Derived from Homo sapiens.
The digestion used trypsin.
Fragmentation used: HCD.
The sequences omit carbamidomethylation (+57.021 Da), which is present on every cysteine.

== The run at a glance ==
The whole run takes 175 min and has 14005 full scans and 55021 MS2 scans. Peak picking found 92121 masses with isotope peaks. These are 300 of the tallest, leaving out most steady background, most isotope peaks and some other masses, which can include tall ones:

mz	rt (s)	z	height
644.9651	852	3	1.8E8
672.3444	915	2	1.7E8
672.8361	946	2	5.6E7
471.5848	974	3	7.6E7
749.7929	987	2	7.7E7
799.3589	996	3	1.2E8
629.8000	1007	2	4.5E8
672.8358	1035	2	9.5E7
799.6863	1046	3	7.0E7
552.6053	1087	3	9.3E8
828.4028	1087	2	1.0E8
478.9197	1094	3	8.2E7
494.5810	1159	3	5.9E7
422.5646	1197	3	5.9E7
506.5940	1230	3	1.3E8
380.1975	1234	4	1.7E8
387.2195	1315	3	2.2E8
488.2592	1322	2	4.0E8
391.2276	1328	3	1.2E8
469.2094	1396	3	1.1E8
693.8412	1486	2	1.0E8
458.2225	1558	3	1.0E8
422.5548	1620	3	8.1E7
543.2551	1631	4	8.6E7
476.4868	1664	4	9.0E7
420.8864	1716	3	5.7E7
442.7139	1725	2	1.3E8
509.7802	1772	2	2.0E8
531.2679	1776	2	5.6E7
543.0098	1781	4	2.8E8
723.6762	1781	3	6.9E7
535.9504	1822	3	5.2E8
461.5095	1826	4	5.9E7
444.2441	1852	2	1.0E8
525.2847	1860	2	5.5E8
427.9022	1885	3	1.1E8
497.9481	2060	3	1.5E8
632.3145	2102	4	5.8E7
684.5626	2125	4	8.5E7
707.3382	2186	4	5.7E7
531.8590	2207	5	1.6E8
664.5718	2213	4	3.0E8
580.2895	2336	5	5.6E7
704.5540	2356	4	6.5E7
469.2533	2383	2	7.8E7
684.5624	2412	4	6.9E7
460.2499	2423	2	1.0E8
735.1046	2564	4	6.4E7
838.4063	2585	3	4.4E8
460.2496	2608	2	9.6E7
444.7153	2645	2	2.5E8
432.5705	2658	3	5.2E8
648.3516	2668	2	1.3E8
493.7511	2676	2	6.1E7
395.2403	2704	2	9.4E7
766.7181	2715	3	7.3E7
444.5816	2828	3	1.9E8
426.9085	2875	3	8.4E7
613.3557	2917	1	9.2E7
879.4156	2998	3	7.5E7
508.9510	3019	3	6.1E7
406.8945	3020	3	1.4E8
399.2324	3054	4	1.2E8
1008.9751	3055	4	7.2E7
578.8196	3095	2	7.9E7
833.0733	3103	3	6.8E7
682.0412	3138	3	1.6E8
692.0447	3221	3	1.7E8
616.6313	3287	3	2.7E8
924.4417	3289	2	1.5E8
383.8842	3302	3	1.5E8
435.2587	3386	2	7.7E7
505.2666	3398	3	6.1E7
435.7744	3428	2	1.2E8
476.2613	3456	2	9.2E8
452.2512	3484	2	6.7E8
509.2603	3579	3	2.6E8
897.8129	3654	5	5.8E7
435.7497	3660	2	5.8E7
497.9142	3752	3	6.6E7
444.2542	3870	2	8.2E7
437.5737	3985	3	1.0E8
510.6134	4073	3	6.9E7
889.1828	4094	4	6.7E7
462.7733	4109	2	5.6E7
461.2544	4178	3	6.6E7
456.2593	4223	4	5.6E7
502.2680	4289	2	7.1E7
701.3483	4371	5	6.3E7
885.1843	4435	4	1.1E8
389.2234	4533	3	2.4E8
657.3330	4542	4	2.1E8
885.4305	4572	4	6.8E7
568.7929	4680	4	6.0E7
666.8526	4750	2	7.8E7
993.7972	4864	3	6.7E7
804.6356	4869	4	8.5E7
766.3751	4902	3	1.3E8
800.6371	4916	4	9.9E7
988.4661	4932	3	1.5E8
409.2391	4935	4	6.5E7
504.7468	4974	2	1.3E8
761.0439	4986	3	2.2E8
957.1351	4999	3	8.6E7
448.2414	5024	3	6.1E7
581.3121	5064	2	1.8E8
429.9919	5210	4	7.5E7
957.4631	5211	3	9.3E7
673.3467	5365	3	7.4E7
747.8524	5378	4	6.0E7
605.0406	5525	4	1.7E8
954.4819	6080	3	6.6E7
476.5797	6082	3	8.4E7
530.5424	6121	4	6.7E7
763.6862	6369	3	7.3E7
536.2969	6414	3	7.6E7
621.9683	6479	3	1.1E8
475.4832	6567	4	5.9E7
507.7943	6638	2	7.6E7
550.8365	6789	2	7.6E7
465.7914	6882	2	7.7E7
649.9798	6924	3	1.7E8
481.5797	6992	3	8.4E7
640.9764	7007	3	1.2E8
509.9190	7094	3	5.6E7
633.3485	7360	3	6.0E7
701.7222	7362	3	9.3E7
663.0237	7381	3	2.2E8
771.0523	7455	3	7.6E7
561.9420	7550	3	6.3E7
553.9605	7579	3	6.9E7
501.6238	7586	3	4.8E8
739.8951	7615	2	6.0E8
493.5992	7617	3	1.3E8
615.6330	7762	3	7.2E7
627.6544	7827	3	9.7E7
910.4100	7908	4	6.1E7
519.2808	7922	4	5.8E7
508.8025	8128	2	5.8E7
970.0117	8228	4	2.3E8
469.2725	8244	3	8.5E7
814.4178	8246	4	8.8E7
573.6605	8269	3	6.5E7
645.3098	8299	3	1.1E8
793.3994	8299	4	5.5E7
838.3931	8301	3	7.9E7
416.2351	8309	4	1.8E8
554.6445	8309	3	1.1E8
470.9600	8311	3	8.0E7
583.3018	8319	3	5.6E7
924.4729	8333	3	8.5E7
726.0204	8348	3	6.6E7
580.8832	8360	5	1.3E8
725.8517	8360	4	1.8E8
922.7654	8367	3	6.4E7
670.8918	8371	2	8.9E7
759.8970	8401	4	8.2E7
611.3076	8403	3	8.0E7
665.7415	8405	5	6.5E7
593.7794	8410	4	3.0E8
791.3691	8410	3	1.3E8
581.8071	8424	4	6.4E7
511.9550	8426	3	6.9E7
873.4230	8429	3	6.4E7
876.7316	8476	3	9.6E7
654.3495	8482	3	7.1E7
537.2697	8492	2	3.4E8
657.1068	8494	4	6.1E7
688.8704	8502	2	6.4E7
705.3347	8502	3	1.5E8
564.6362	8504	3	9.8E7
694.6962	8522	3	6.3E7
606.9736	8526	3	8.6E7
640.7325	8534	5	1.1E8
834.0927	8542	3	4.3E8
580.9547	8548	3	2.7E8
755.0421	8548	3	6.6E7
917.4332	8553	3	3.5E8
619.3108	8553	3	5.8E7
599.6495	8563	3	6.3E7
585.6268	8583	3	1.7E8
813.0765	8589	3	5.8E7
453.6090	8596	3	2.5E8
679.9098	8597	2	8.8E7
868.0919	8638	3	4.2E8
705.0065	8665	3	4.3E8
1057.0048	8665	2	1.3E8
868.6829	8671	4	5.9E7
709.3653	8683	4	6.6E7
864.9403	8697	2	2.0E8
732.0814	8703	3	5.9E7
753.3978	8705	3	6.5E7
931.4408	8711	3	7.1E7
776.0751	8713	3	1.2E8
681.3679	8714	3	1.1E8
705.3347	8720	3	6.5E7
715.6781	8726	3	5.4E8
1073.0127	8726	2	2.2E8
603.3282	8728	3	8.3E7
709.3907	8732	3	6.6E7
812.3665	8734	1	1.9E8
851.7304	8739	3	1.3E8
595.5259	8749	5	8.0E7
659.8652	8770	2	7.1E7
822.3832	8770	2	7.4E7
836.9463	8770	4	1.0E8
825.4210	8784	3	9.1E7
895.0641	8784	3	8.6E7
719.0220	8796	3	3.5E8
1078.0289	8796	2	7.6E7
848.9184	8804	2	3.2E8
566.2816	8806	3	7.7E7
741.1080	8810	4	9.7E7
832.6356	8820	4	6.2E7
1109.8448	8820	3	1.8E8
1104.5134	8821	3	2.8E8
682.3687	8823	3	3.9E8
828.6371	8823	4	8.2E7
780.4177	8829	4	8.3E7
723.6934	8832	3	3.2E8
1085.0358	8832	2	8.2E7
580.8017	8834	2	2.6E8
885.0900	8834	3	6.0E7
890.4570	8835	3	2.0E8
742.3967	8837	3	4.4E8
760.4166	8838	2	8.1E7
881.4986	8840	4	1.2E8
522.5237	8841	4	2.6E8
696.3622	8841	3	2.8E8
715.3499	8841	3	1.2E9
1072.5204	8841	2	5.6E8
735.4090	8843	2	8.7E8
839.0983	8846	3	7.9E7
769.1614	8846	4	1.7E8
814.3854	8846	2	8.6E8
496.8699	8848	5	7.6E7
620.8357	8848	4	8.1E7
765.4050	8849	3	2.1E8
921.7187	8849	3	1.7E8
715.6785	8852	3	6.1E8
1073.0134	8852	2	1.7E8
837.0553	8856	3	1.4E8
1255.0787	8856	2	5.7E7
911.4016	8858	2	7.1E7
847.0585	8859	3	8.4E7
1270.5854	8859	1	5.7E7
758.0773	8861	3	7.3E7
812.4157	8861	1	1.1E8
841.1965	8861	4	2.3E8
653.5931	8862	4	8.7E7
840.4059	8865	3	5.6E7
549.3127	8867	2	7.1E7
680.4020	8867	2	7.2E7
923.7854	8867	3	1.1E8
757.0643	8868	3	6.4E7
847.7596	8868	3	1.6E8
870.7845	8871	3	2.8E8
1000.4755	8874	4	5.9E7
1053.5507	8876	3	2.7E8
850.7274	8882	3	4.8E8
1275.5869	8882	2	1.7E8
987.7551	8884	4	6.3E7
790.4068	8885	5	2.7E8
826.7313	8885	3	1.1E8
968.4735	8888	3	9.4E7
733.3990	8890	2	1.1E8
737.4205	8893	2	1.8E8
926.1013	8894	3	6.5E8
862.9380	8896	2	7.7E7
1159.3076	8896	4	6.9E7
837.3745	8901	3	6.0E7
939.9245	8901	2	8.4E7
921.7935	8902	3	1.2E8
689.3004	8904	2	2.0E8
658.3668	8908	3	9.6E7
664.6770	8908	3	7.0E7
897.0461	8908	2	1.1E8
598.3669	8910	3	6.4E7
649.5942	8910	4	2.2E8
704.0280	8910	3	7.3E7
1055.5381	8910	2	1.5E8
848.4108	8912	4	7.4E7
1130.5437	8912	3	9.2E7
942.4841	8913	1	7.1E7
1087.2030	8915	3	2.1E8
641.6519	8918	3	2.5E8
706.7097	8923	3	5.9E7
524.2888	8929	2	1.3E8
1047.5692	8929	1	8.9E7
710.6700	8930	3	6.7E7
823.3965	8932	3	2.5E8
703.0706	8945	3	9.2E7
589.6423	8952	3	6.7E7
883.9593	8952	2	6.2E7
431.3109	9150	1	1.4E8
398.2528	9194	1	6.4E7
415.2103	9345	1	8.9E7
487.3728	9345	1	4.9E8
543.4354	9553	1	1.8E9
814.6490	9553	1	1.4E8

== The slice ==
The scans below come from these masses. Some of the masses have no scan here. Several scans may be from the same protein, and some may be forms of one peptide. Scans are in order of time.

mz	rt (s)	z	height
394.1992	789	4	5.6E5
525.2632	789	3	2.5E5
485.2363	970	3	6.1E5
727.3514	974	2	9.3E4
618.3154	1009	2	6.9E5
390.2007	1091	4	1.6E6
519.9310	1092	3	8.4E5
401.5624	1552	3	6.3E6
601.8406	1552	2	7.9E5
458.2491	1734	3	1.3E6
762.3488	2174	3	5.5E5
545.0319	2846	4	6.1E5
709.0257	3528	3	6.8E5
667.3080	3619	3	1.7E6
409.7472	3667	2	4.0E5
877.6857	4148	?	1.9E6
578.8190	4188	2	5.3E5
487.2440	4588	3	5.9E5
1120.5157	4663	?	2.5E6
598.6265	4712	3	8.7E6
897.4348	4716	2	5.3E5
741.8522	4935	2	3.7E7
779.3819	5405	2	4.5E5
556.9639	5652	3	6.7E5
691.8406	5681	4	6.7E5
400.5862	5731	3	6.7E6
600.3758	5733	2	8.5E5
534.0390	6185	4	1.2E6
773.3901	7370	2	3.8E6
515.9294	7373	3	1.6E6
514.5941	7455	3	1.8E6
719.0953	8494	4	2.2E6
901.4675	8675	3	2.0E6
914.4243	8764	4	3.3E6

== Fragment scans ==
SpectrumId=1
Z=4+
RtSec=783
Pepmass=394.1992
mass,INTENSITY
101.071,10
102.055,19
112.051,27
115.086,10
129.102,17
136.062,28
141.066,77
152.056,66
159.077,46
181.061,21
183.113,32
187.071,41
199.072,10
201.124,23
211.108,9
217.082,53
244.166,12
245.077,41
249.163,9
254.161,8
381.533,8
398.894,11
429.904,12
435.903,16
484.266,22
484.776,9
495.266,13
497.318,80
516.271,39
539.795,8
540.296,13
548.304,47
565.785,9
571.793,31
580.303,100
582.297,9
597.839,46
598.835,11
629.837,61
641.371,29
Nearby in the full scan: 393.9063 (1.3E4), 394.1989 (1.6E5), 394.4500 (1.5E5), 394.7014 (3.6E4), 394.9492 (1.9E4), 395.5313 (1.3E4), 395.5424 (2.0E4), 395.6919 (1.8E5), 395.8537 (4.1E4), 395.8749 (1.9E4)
Peptide: ADEVQRSM(+15.99)GSPRPK
Match probability: 99%
From: Beta-adducin (ADD2, P35612)
Peak identities:
y2 244.166
y4 497.318
y4++ 249.163
y6 641.371
y9++ 516.271
y10++ 580.303
y11++ 629.837
b2 187.071
y1-H2O 129.102
y10-CH4SO++ 548.304
y10-NH3++ 571.793
y11-CH4SO++ 597.839
a2 159.077
immonium Q 101.071
immonium E 102.055

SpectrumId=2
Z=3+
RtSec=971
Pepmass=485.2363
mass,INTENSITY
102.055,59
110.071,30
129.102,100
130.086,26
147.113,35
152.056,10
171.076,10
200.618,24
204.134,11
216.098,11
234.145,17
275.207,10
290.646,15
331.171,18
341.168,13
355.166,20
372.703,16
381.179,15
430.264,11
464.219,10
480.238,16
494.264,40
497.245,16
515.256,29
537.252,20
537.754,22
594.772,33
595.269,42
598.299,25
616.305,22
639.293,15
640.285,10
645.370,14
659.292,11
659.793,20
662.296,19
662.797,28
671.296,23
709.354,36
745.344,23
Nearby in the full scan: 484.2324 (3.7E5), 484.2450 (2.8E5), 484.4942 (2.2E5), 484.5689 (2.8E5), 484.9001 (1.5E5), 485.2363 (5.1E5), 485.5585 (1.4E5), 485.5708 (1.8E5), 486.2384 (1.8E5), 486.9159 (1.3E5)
Peptide: SRSPSTESQLM(+15.99)SK
Match probability: 99%
From: Beta-adducin (ADD2, P35612)
Peak identities:
y1 147.113
y2 234.145
y3 381.179
y4 494.264
y6 709.354
b3 331.171
b5 515.256
b6 616.305
b7 745.344
y1-H2O 129.102
y1-NH3 130.086
y4-CH4SO 430.264
b5-H2O 497.245
b6-H2O 598.299
immonium E 102.055

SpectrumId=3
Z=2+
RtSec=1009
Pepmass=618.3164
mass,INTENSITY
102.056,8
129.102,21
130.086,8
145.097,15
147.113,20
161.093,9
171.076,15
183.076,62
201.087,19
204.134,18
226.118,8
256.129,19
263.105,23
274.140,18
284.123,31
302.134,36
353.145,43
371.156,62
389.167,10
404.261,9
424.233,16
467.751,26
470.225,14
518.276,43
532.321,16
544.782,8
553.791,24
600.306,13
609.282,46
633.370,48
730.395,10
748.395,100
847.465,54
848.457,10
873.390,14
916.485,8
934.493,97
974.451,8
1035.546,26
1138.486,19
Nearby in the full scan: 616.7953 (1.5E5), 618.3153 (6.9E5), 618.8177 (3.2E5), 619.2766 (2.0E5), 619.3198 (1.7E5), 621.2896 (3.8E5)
Peptide: (+42.01)-SATSVDTQRTK
Match probability: 99%
From: YTH domain-containing family protein 1 (YTHDF1, Q9BYJ9)
Peak identities:
y1 147.113
y3 404.261
y4 532.321
y5 633.370
y6 748.395
y7 847.465
y7++ 424.233
y8 934.493
y8++ 467.751
y9 1035.546
y9++ 518.276
y10++ 553.791
b2 201.087
b3 302.134
b4 389.167
y1-H2O 129.102
y1-NH3 130.086
y8-H2O 916.485
y10-H2O++ 544.782
b2-H2O 183.076
b3-H2O 284.123
b4-H2O 371.156
b5-H2O 470.225
a1 102.056
a3 274.140

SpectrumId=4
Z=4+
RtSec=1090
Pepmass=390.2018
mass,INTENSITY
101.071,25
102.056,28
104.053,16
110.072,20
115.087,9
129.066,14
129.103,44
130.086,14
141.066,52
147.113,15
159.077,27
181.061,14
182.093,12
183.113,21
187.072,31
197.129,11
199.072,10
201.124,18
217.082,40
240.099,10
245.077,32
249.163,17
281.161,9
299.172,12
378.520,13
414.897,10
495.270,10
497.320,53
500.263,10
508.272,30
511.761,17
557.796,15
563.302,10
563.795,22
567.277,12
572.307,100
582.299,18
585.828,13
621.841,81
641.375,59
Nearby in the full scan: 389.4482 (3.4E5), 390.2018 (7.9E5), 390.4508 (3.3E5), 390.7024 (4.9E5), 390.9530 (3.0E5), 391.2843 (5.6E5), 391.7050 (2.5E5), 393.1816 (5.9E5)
Relative to scan 1, the neutral mass is about 15.99 Da lighter. Shared peaks include that scan's b2, y4, y4++ and y6. Shifted by that mass, divided by the ion's charge: scan 1's y10++ to 572.307, y11++ to 621.841.
Peptide: ADEVQRSMGSPRPK
Match probability: 99%
From: Beta-adducin (ADD2, P35612)
Peak identities:
y1 147.113
y4 497.320
y4++ 249.163
y6 641.375
y10++ 572.307
y11++ 621.841
y11+++ 414.897
b2 187.072
y1-H2O 129.103
y1-NH3 130.086
y10-H2O++ 563.302
y10-NH3++ 563.795
a2 159.077
int. DE-CO 217.082
int. DE 245.077
immonium Q 101.071
immonium E 102.056
immonium M 104.053

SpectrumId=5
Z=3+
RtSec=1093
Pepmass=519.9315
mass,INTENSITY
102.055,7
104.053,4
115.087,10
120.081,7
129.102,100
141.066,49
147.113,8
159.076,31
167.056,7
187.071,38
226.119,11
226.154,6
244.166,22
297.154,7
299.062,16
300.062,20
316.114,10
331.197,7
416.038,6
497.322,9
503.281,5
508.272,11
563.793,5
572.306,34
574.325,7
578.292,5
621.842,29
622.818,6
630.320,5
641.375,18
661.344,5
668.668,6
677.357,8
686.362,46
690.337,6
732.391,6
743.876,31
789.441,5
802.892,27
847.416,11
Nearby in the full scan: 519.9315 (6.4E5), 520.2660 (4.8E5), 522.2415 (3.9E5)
The same neutral mass as scan 4, at another charge and at about the same time. Recurring here: scan 4's b2, y1, y4, y6, y10++ and y11++.
Peptide: ADEVQRSMGSPRPK
Match probability: 99%
From: Beta-adducin (ADD2, P35612)
Peak identities:
y1 147.113
y2 244.166
y4 497.322
y6 641.375
y9++ 508.272
y10++ 572.306
y11++ 621.842
y12++ 686.362
y13++ 743.876
b2 187.071
b3 316.114
y1-H2O 129.102
y2-H2O 226.154
y10-NH3++ 563.793
y12-H2O++ 677.357
a2 159.076
immonium E 102.055
immonium M 104.053

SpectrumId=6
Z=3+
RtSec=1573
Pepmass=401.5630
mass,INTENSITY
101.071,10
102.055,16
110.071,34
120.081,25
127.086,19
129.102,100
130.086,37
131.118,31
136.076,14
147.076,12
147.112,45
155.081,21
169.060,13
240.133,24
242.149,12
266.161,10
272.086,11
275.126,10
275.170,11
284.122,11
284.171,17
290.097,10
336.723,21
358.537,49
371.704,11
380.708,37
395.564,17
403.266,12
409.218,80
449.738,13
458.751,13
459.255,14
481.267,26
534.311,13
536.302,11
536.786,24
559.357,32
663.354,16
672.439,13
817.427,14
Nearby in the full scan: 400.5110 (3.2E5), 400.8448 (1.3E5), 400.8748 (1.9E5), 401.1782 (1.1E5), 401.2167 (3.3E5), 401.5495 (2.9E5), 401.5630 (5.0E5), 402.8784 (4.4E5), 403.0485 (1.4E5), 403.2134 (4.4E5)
Peptide: LQSSDLGVKQK
Match probability: 99%
From: Protein RUFY3 (RUFY3, Q7L099)
Peak identities:
y1 147.112
y2 275.170
y3 403.266
y5 559.357
y6 672.439
y6++ 336.723
y9++ 481.267
b2 242.149
y1-H2O 129.102
y1-NH3 130.086
y10-NH3++ 536.786
int. SSD-H2O 272.086
int. SSD 290.097
immonium Q 101.071

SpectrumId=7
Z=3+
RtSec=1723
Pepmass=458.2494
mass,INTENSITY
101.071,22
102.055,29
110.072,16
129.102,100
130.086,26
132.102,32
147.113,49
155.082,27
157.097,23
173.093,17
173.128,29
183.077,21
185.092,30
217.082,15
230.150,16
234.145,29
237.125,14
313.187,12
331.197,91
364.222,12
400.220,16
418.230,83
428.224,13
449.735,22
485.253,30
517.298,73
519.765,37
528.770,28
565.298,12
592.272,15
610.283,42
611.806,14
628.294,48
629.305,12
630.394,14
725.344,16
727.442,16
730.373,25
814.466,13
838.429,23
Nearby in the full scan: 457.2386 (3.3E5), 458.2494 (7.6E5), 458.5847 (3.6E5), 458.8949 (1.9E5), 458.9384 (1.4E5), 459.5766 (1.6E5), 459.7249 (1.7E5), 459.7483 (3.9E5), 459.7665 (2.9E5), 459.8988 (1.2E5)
Peptide: EAETKSPLVSPSK
Match probability: 99%
From: Beta-adducin (ADD2, P35612)
Peak identities:
y1 147.113
y2 234.145
y3 331.197
y4 418.230
y5 517.298
y7++ 364.222
y8 814.466
y1-H2O 129.102
y1-NH3 130.086
y3-H2O 313.187
y3-H2O++ 157.097
y4-H2O 400.220
b2-H2O 183.077
b6-H2O 628.294
b7-H2O 725.344
b8-H2O 838.429
a1 102.055
a2 173.093
int. SP 185.092
int. TK 230.150

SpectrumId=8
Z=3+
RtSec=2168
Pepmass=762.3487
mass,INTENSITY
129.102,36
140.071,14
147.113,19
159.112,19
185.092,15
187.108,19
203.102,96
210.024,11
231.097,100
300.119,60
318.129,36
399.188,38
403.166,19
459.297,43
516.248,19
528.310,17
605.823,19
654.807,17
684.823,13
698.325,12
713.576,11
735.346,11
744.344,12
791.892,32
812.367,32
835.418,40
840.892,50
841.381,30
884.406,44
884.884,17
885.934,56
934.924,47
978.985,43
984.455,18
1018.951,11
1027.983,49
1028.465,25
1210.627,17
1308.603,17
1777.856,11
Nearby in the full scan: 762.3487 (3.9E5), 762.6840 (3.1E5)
Peptide: TESVTSGPMSPEGSPSKS(+79.97)PSKK
Match probability: 90%
From: Beta-adducin (ADD2, P35612)
Peak identities:
y1 147.113
y4 459.297
y12 1308.603
y12++ 654.807
y13++ 698.325
y15++ 812.367
y16++ 840.892
y17++ 884.406
y18++ 934.924
y19++ 984.455
y20++ 1027.983
b2 231.097
b3 318.129
y1-H2O 129.102
y5-H3PO4 528.310
y12-H3PO4 1210.627
y12-H3PO4++ 605.823
y16-H3PO4++ 791.892
y17-H3PO4++ 835.418
y18-H3PO4++ 885.934
y20-H3PO4++ 978.985
b3-H2O 300.119
b4-H2O 399.188
a2 203.102
int. SV-CO 159.112
int. SP 185.092
int. SV 187.108

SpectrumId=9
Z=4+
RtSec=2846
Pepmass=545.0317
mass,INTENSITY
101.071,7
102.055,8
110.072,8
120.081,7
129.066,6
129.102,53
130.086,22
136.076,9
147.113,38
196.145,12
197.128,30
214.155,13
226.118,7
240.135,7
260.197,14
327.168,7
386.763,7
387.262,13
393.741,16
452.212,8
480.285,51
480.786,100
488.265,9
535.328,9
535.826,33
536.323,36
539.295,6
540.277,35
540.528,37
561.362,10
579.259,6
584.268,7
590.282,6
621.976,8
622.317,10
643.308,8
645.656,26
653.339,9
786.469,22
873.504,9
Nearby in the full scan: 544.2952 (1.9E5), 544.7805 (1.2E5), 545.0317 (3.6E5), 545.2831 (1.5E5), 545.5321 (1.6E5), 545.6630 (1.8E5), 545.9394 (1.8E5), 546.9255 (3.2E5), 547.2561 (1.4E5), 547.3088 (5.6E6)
Peptide: QLASRNCSEEKSPQTSILK selected as M+1
Match probability: 90%
From: RING finger protein 214 (RNF214, Q8ND24)
Peak identities:
y1 147.113
y2 260.197
y5 561.362
y7 786.469
y7++ 393.741
y8 873.504
y16+++ 621.976
y17+++ 645.656
y1-H2O 129.102
y1-NH3 130.086
b5-NH3 539.295
b6-NH3 653.339
b6-NH3++ 327.168
b10-H2O++ 579.259
b11-H2O++ 643.308
a1 101.071
a2 214.155
precursor-H2O++++ 540.277
precursor-NH3++++ 540.528
int. PQ 226.118
immonium E 102.055

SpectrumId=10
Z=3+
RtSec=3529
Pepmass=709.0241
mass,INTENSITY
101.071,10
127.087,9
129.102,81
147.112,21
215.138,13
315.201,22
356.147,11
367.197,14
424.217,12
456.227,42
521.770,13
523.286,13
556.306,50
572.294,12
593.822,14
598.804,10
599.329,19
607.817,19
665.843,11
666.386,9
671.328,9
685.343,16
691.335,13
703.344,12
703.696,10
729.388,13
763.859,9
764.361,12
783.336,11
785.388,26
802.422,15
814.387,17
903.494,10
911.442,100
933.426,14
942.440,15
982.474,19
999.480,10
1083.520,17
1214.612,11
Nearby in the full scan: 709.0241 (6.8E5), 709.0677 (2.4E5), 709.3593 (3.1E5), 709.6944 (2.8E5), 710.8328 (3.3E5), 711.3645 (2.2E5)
Peptide: KLELDGEKETAPEEPGSPAK
Match probability: 99%
From: Beta-adducin (ADD2, P35612)
Peak identities:
y1 147.112
y3 315.201
y6 556.306
y7 685.343
y8 814.387
y9 911.442
y9++ 456.227
y10 982.474
y11 1083.520
y15++ 763.859
y18++ 942.440
b5 599.329
b9++ 521.770
b10++ 572.294
b11 1214.612
b11++ 607.817
b14++ 785.388
y1-H2O 129.102
y18-H2O++ 933.426
b11-H2O++ 598.804
precursor-NH3+++ 703.344
y15++ 13C 764.361

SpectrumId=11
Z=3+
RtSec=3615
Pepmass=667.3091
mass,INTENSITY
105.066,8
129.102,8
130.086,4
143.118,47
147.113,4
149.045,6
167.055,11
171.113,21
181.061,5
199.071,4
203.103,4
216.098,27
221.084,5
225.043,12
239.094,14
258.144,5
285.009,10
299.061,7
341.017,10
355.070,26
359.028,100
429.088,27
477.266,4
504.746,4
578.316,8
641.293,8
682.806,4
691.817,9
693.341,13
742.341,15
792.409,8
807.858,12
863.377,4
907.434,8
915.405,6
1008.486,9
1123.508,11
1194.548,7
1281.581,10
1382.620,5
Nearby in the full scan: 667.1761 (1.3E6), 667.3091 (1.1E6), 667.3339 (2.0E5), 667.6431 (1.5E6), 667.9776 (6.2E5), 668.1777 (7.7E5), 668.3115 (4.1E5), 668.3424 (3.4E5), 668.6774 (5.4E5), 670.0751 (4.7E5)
Peptide: GLSQMTTSADTDVDTSKDK
Match probability: 99%
From: Beta-adducin (ADD2, P35612)
Peak identities:
y1 147.113
y4 477.266
y5 578.316
y6 693.341
y7 792.409
y8 907.434
y9 1008.486
y9++ 504.746
y10 1123.508
y11 1194.548
y12 1281.581
y12++ 641.293
y13 1382.620
y13++ 691.817
y14++ 742.341
y15++ 807.858
y17++ 915.405
b2 171.113
b3 258.144
y1-H2O 129.102
y1-NH3 130.086
y13-H2O++ 682.806
y16-NH3++ 863.377
a2 143.118
int. TT 203.103
int. SQ 216.098

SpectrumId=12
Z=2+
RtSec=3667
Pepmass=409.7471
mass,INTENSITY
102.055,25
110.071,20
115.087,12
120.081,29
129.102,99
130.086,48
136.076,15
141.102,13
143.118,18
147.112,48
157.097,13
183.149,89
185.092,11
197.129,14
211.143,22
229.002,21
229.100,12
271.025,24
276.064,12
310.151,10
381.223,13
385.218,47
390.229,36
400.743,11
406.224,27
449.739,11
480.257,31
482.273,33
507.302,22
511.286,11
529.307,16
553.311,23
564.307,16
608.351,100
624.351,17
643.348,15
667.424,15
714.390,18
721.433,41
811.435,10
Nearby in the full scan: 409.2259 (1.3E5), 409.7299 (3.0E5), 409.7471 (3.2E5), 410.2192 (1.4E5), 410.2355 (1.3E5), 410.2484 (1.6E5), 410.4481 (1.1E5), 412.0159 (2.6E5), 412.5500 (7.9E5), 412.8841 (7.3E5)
Peptide: PLTFGRK
Match probability: 95%
From: Caveolae-associated protein 2 (CAVIN2, O95810)
Peak identities:
y1 147.112
y4 507.302
y5 608.351
y6 721.433
b2 211.143
y1-H2O 129.102
y1-NH3 130.086
a2 183.149
precursor-H2O++ 400.743
immonium F 120.081

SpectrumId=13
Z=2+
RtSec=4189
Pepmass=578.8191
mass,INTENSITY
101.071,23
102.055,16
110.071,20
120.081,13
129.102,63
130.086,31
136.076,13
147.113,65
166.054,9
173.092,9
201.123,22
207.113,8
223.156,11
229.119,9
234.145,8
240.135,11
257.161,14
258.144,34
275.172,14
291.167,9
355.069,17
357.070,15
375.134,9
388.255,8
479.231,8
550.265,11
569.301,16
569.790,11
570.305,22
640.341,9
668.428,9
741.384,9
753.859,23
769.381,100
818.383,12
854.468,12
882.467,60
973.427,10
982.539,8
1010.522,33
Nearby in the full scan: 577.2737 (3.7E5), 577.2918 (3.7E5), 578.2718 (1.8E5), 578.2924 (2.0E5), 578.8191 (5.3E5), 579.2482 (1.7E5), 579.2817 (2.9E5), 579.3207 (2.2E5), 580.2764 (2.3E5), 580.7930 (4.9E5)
Peptide: (+42.01)-AALRDAEIQK
Match probability: 99%
From: Arsenite methyltransferase (AS3MT, Q9HBK9)
Peak identities:
y1 147.113
y2 275.172
y3 388.255
b5 569.301
b6 640.341
b7 769.381
b8 882.467
b9 1010.522
y1-H2O 129.102
y1-NH3 130.086
y2-H2O 257.161
y2-NH3 258.144
a7 741.384
a8 854.468
precursor-NH3++ 570.305
immonium Q 101.071
immonium E 102.055

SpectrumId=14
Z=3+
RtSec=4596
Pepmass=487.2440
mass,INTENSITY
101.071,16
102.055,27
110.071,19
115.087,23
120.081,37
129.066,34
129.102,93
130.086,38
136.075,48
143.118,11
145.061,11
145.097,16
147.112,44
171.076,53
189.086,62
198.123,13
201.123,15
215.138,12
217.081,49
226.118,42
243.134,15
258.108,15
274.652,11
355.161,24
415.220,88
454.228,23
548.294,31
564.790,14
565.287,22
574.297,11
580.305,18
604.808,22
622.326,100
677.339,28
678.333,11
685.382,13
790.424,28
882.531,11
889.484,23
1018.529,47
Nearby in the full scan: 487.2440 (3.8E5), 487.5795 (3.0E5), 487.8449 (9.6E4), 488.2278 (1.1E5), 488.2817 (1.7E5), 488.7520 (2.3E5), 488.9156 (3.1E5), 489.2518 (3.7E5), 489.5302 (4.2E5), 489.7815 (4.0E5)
Peptide: TDPQEVLEMRNK
Match probability: 99%
From: Beta-adducin (ADD2, P35612)
Peak identities:
y1 147.112
y4 548.294
y4++ 274.652
y5 677.339
y6 790.424
y7 889.484
y8 1018.529
y10++ 622.326
y10+++ 415.220
b2 217.081
y1-H2O 129.102
y1-NH3 130.086
y9-H2O++ 564.790
y9-NH3++ 565.287
a2 189.086
int. PQ-CO 198.123
int. LE-CO 215.138
int. PQ 226.118
int. LE 243.134
int. QE 258.108
int. PQE 355.161
int. PQEV 454.228
immonium Q 101.071
immonium E 102.055

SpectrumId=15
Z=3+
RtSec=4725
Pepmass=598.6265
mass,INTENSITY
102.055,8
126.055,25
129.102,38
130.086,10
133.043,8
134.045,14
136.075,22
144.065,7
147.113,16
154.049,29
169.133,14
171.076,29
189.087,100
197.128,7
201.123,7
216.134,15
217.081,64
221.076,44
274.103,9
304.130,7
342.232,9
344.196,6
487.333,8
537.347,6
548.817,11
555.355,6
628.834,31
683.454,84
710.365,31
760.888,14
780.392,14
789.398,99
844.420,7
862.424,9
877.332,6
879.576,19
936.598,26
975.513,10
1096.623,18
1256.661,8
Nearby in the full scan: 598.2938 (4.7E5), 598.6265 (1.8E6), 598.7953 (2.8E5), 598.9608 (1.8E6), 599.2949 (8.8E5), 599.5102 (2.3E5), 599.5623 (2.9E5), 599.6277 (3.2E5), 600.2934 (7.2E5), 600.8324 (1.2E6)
Peptide: SEGTYCCGPVPVRAIK
Match probability: 99%
From: Protein-glutamine gamma-glutamyltransferase 2 (TGM2, P21980)
Peak identities:
y1 147.113
y4 487.333
y6 683.454
y6++ 342.232
y8 879.576
y9 936.598
y10 1096.623
y10++ 548.817
y11 1256.661
y11++ 628.834
y12++ 710.365
y13++ 760.888
y14++ 789.398
b2 217.081
b3 274.103
y1-H2O 129.102
y1-NH3 130.086
y14-H2O++ 780.392
a2 189.087
int. PV-CO 169.133
int. PV 197.128
int. PVRAI 537.347
immonium E 102.055
immonium C(cam) 133.043
immonium Y 136.075

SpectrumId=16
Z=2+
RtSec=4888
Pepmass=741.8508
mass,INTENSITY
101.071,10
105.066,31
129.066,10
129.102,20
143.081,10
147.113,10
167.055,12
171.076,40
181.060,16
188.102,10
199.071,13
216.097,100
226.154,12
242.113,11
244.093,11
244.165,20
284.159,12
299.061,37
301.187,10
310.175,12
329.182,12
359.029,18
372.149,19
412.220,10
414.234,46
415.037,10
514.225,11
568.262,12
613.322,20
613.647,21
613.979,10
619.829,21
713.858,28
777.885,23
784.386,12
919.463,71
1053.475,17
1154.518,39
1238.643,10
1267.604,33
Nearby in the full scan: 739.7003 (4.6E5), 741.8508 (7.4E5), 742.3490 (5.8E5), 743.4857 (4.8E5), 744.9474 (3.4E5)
Peptide: SQLTDQELEEYK
Match probability: 99%
From: Beta-adducin (ADD2, P35612)
Peak identities:
y1 147.113
y2 310.175
y4 568.262
y8 1053.475
y9 1154.518
y10 1267.604
b2 216.097
b3 329.182
y1-H2O 129.102
b2-NH3 199.071
b4-H2O 412.220
a2 188.102
a3 301.187
immonium Q 101.071

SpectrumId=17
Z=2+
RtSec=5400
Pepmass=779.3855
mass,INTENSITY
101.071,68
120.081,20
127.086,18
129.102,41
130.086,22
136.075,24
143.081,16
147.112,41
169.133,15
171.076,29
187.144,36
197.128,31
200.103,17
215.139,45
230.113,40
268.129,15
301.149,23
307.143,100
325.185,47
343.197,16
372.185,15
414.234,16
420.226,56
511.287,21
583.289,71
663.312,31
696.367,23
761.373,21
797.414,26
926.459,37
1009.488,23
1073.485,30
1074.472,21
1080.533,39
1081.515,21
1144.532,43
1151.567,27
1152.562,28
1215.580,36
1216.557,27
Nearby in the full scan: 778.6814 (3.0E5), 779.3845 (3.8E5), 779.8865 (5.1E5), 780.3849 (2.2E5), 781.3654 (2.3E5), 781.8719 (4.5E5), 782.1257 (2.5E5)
Peptide: ITQAAM(+15.99)ETIYLCK
Match probability: 99%
From: Protein RUFY3 (RUFY3, Q7L099)
Peak identities:
y1 147.112
y2 307.143
y3 420.226
y4 583.289
y5 696.367
y6 797.414
y7 926.459
y8 1073.485
y9 1144.532
y10 1215.580
b2 215.139
b3 343.197
b4 414.234
y1-H2O 129.102
y1-NH3 130.086
y9-CH4SO 1080.533
y10-CH4SO 1151.567
y11-H2O++ 663.312
b2-H2O 197.128
b3-H2O 325.185
a2 187.144
int. AA 143.081
int. QA 200.103
int. TQ 230.113
int. TQA 301.149
int. TQAA 372.185
immonium Q 101.071
immonium Y 136.075
y10-CH4SO 13C 1152.562

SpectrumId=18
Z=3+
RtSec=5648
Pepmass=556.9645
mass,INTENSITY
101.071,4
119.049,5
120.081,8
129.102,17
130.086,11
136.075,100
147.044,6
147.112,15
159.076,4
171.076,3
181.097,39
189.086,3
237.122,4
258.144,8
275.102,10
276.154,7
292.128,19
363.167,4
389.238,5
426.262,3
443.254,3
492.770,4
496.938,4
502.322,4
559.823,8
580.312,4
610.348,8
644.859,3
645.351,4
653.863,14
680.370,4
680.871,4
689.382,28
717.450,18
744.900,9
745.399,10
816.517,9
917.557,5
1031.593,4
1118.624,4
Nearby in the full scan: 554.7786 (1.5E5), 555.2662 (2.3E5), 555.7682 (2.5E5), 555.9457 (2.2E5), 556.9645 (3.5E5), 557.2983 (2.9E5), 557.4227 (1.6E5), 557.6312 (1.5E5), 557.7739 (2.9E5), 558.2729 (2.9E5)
Peptide: YQASTSNTVSKLLEK
Match probability: 99%
From: Caveolae-associated protein 2 (CAVIN2, O95810)
Peak identities:
y1 147.112
y2 276.154
y3 389.238
y4 502.322
y6 717.450
y7 816.517
y8 917.557
y10++ 559.823
y11++ 610.348
y12++ 653.863
y13++ 689.382
b2 292.128
b3 363.167
y1-H2O 129.102
y1-NH3 130.086
y2-H2O 258.144
y12-H2O++ 644.859
y12-NH3++ 645.351
y13-H2O++ 680.370
y13-NH3++ 680.871
y14-NH3++ 744.900
b2-NH3 275.102
int. AS 159.076
int. ST-H2O 171.076
int. ST 189.086
immonium Q 101.071
immonium Y 136.075
y14-NH3++ 13C 745.399

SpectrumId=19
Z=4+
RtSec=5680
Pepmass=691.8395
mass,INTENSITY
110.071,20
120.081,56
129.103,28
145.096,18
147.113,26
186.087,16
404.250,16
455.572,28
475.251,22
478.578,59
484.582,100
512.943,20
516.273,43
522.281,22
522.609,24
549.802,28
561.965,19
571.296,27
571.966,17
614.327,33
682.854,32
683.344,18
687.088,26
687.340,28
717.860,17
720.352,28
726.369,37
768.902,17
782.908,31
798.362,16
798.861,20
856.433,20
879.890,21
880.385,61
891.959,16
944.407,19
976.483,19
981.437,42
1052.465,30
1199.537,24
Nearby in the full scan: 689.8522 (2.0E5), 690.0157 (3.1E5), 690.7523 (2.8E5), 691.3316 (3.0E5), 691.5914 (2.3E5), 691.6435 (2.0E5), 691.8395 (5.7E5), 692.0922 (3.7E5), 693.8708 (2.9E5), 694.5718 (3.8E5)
Peptide: SAVNRIRVSDEHSLFATCSNDGTVK selected as M+1
Match probability: 90%
From: Phosphoinositide 3-kinase regulatory subunit 4 (PIK3R4, Q99570)
Peak identities:
y1 147.113
y4 404.250
y7 720.352
y8 880.385
y9 981.437
y10 1052.465
y11 1199.537
b10++ 549.802
b11++ 614.327
b12++ 682.854
b12+++ 455.572
b13++ 726.369
b13+++ 484.582
b14++ 782.908
b14+++ 522.281
b15++ 856.433
b15+++ 571.296
b16++ 891.959
y1-H2O 129.103
b13-NH3++ 717.860
precursor-H2O++++ 687.088
precursor-NH3++++ 687.340
immonium H 110.071
immonium F 120.081

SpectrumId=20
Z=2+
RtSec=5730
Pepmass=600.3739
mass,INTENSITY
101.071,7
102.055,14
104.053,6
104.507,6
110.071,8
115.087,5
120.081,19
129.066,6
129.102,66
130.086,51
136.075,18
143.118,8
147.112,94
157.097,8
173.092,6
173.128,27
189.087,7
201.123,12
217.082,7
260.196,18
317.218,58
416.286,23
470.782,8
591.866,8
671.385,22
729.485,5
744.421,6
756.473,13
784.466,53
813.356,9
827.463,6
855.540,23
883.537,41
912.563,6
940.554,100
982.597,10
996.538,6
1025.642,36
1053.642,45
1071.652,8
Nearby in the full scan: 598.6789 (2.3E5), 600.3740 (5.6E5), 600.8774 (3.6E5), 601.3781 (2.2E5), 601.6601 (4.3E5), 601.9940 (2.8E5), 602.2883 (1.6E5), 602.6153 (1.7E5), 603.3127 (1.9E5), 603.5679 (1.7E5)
Peptide: SINRSLIVGLK
Match probability: 99%
From: Protein-glutamine gamma-glutamyltransferase 2 (TGM2, P21980)
Peak identities:
y1 147.112
y2 260.196
y3 317.218
y4 416.286
y7 729.485
b2 201.123
b6 671.385
b7 784.466
b8 883.537
b9 940.554
b9++ 470.782
b10 1053.642
y1-H2O 129.102
y1-NH3 130.086
y9-NH3 982.597
a2 173.128
a7 756.473
a8 855.540
a9 912.563
a10 1025.642
precursor-NH3++ 591.866
int. VG 157.097

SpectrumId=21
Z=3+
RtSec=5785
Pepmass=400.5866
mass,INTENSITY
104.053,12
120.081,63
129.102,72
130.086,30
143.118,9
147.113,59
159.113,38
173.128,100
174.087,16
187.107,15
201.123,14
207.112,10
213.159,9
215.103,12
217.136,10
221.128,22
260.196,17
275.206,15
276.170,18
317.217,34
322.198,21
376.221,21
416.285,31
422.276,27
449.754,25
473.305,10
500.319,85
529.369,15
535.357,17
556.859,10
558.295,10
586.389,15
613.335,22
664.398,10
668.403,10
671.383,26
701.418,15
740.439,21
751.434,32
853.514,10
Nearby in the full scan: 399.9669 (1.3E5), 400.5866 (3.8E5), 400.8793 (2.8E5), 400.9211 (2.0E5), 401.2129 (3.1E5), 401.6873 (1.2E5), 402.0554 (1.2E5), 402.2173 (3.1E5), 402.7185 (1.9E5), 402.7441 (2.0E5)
The same neutral mass as scan 20, at another charge. Shared peaks include scan 20's b2, b6, y1, y2, y3 and y4.
Peptide: SINRSLIVGLK
Match probability: 99%
From: Protein-glutamine gamma-glutamyltransferase 2 (TGM2, P21980)
Peak identities:
y1 147.113
y2 260.196
y3 317.217
y3++ 159.113
y4 416.285
y5 529.369
y9++ 500.319
y10++ 556.859
b2 201.123
b5 558.295
b6 671.383
y1-H2O 129.102
y1-NH3 130.086
a2 173.128
int. IV 213.159
Another precursor seems to contribute: NSTFSEIFKK/3 at m/z 400.88, with y2 275.206, y3 422.276, y4 535.357, y5 664.398, y6 751.434

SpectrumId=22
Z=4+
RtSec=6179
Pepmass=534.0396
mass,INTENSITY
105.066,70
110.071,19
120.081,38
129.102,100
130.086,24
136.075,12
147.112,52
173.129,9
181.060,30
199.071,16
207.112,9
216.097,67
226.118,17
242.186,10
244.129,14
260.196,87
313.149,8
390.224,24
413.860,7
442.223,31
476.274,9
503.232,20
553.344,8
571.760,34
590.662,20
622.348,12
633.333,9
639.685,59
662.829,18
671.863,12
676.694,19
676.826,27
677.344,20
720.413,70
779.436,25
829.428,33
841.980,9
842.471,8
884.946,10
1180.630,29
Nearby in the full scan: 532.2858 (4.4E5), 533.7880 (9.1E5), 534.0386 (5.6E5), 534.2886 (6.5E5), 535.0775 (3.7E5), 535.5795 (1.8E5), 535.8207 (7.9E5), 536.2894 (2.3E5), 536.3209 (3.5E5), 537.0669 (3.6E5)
Peptide: SQFSDKPVQDRGLVVTDLK selected as M+1
Match probability: 90%
From: Chitinase domain-containing protein 1 (CHID1, Q9BWS9)
Peak identities:
y1 147.112
y2 260.196
y4 476.274
y11++ 622.348
y13++ 720.413
y15++ 841.980
y16+++ 590.662
y17+++ 639.685
b2 216.097
y1-H2O 129.102
y1-NH3 130.086
y2-H2O 242.186
b2-NH3 199.071
int. DK 244.129
immonium F 120.081

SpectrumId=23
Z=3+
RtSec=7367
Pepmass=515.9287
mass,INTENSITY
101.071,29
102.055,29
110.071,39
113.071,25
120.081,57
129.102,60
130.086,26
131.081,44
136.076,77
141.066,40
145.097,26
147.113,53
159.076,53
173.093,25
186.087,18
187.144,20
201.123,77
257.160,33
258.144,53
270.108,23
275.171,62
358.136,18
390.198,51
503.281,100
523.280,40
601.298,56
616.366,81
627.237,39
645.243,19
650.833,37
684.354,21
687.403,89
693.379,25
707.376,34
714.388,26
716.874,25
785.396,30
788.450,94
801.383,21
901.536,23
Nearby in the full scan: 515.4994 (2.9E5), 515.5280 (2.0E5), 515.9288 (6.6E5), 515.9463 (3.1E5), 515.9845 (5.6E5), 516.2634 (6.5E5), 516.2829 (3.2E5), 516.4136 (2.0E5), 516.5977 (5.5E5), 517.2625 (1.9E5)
Peptide: GTEGDGQITAILDQK
Match probability: 99%
From: Protein RUFY3 (RUFY3, Q7L099)
Peak identities:
y1 147.113
y2 275.171
y3 390.198
y4 503.281
y5 616.366
y6 687.403
y7 788.450
y8 901.536
b2 159.076
b7 645.243
y1-H2O 129.102
y1-NH3 130.086
y2-H2O 257.160
y2-NH3 258.144
b2-H2O 141.066
b3-H2O 270.108
b7-H2O 627.237
a2 131.081
int. TA-CO 145.097
int. TA 173.093
int. GQ 186.087
int. GDGQ 358.136
immonium Q 101.071
immonium E 102.055

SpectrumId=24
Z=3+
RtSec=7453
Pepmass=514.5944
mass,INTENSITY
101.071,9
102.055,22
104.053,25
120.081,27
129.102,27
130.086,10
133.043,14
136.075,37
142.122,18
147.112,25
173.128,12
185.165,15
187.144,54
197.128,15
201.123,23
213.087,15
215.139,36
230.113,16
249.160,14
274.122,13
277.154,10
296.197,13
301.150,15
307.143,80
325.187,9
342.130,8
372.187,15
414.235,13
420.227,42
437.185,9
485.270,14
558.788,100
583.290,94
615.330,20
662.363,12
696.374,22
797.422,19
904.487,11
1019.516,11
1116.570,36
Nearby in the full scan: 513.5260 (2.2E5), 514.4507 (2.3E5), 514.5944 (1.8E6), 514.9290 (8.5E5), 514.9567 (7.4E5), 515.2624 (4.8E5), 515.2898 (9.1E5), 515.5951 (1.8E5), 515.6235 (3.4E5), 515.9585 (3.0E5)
Compared with scan 17, the neutral mass is about 16.00 Da lighter. The peaks in common include scan 17's b2, b4, y1, y2, y3, y4, y5 and y6.
Peptide: ITQAAMETIYLCK
Match probability: 99%
From: Protein RUFY3 (RUFY3, Q7L099)
Peak identities:
y1 147.112
y2 307.143
y3 420.227
y4 583.290
y5 696.374
y6 797.422
b2 215.139
b4 414.235
b5 485.270
y1-H2O 129.102
y1-NH3 130.086
b2-H2O 197.128
b3-H2O 325.187
a2 187.144
int. TQ 230.113
int. IY-CO 249.160
int. LC 274.122
int. IY 277.154
int. TQA 301.150
int. TQAA 372.187
int. YLC 437.185
immonium Q 101.071
immonium E 102.055
immonium M 104.053
immonium C(cam) 133.043
immonium Y 136.075

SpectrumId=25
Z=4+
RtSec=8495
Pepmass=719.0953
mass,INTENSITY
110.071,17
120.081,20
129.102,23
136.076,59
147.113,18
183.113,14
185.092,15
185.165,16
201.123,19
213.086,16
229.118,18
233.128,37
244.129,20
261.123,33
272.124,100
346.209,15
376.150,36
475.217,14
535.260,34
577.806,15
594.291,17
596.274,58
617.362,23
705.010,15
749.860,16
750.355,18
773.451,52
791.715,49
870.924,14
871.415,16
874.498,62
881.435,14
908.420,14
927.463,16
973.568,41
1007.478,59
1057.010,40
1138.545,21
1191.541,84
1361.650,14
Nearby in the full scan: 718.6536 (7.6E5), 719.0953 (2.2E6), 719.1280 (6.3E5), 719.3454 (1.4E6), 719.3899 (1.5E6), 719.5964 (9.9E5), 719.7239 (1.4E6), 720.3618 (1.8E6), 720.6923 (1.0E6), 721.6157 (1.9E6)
Peptide: GDVIDPYVCIEIHGIPADCSEQRTK selected as M+1
Match probability: 99%
From: Inactive phospholipase C-like protein 1 (PLCL1, Q15111)
Peak identities:
y1 147.113
y7 908.420
y10 1191.541
y10++ 596.274
y12 1361.650
y13++ 749.860
y15++ 870.924
y16++ 927.463
y17++ 1007.478
y18++ 1057.010
y18+++ 705.010
y19++ 1138.545
y20+++ 791.715
b3 272.124
y1-H2O 129.102
a3 244.129
int. DP-CO 185.092
int. ID-CO 201.123
int. DP 213.086
int. ID 229.118
int. PY-CO 233.128
int. PY 261.123
int. DPY 376.150
int. DPYV 475.217
immonium H 110.071
immonium Y 136.076
y13++ 13C 750.355

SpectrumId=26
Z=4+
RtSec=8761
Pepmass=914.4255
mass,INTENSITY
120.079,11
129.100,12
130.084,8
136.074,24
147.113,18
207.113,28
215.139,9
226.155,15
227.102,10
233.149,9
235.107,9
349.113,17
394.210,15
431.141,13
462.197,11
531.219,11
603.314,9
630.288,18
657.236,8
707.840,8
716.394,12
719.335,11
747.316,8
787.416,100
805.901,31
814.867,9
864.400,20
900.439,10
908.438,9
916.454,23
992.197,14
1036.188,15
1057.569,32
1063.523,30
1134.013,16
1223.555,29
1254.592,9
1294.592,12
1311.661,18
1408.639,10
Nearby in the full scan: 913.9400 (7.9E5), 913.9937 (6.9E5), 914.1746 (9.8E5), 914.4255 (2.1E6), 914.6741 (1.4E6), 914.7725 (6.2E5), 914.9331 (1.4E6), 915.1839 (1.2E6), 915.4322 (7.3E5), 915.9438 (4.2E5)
Peptide: ATSRGSNSGMDSNIDLTIVEDEEEESVALEQAQK selected as M+2
Match probability: 60%
Other contenders: anything else [40%]
From: Caveolae-associated protein 2 (CAVIN2, O95810), if the peptide is right
Peak identities:
y1 147.113
y5 603.314
y6 716.394
b15++ 747.316
y1-H2O 129.100
y1-NH3 130.084

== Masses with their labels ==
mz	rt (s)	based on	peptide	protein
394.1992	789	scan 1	ADEVQRSM(+15.99)GSPRPK	ADD2
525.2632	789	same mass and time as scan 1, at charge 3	ADEVQRSM(+15.99)GSPRPK	ADD2
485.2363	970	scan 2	SRSPSTESQLM(+15.99)SK	ADD2
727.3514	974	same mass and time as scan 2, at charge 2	SRSPSTESQLM(+15.99)SK	ADD2
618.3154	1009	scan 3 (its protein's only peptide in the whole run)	(+42.01)-SATSVDTQRTK	YTHDF1 (rests on one peptide)
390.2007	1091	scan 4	ADEVQRSMGSPRPK	ADD2
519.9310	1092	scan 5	ADEVQRSMGSPRPK	ADD2
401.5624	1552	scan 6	LQSSDLGVKQK	RUFY3
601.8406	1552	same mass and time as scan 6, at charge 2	LQSSDLGVKQK	RUFY3
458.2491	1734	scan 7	EAETKSPLVSPSK	ADD2
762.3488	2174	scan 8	TESVTSGPMSPEGSPSKS(+79.97)PSKK	ADD2
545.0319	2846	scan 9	QLASRNCSEEKSPQTSILK selected as M+1	RNF214
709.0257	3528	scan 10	KLELDGEKETAPEEPGSPAK	ADD2
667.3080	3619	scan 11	GLSQMTTSADTDVDTSKDK	ADD2
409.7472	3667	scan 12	PLTFGRK	CAVIN2
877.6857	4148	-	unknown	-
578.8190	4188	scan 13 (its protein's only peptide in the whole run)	(+42.01)-AALRDAEIQK	AS3MT (rests on one peptide)
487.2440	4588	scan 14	TDPQEVLEMRNK	ADD2
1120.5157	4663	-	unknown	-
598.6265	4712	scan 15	SEGTYCCGPVPVRAIK	TGM2
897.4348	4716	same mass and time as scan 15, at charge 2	SEGTYCCGPVPVRAIK	TGM2
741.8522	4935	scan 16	SQLTDQELEEYK	ADD2
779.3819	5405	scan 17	ITQAAM(+15.99)ETIYLCK	RUFY3
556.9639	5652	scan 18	YQASTSNTVSKLLEK	CAVIN2
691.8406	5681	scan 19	SAVNRIRVSDEHSLFATCSNDGTVK selected as M+1	PIK3R4
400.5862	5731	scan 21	SINRSLIVGLK	TGM2
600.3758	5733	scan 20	SINRSLIVGLK	TGM2
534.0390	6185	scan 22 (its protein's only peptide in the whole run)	SQFSDKPVQDRGLVVTDLK selected as M+1	CHID1 (rests on one peptide)
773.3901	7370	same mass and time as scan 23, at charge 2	GTEGDGQITAILDQK	RUFY3
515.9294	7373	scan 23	GTEGDGQITAILDQK	RUFY3
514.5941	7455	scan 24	ITQAAMETIYLCK	RUFY3
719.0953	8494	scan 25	GDVIDPYVCIEIHGIPADCSEQRTK selected as M+1	PLCL1
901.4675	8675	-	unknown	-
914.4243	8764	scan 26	ATSRGSNSGMDSNIDLTIVEDEEEESVALEQAQK selected as M+2 (uncertain)	CAVIN2, if the peptide is right

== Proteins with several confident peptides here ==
- Scans 1, 2, 4, 5, 7, 8, 10, 11, 14 and 16: 8 peptides of Beta-adducin (ADD2, P35612). These scans cover residues 446-459, 490-501, 528-540, 558-569, 576-595, 608-620 and 665-705 of its 726 residues.
- Scans 6, 17, 23 and 24: 3 peptides of Protein RUFY3 (RUFY3, Q7L099). These scans cover residues 18-30, 250-264 and 412-422 of its 469 residues.
- Scans 12 and 18: 2 peptides of Caveolae-associated protein 2 (CAVIN2, O95810). These scans cover residues 103-117 and 294-300 of its 425 residues. Scan 26 may belong here too.
- Scans 15, 20 and 21: 2 peptides of Protein-glutamine gamma-glutamyltransferase 2 (TGM2, P21980). These scans cover residues 365-380 and 415-425 of its 687 residues.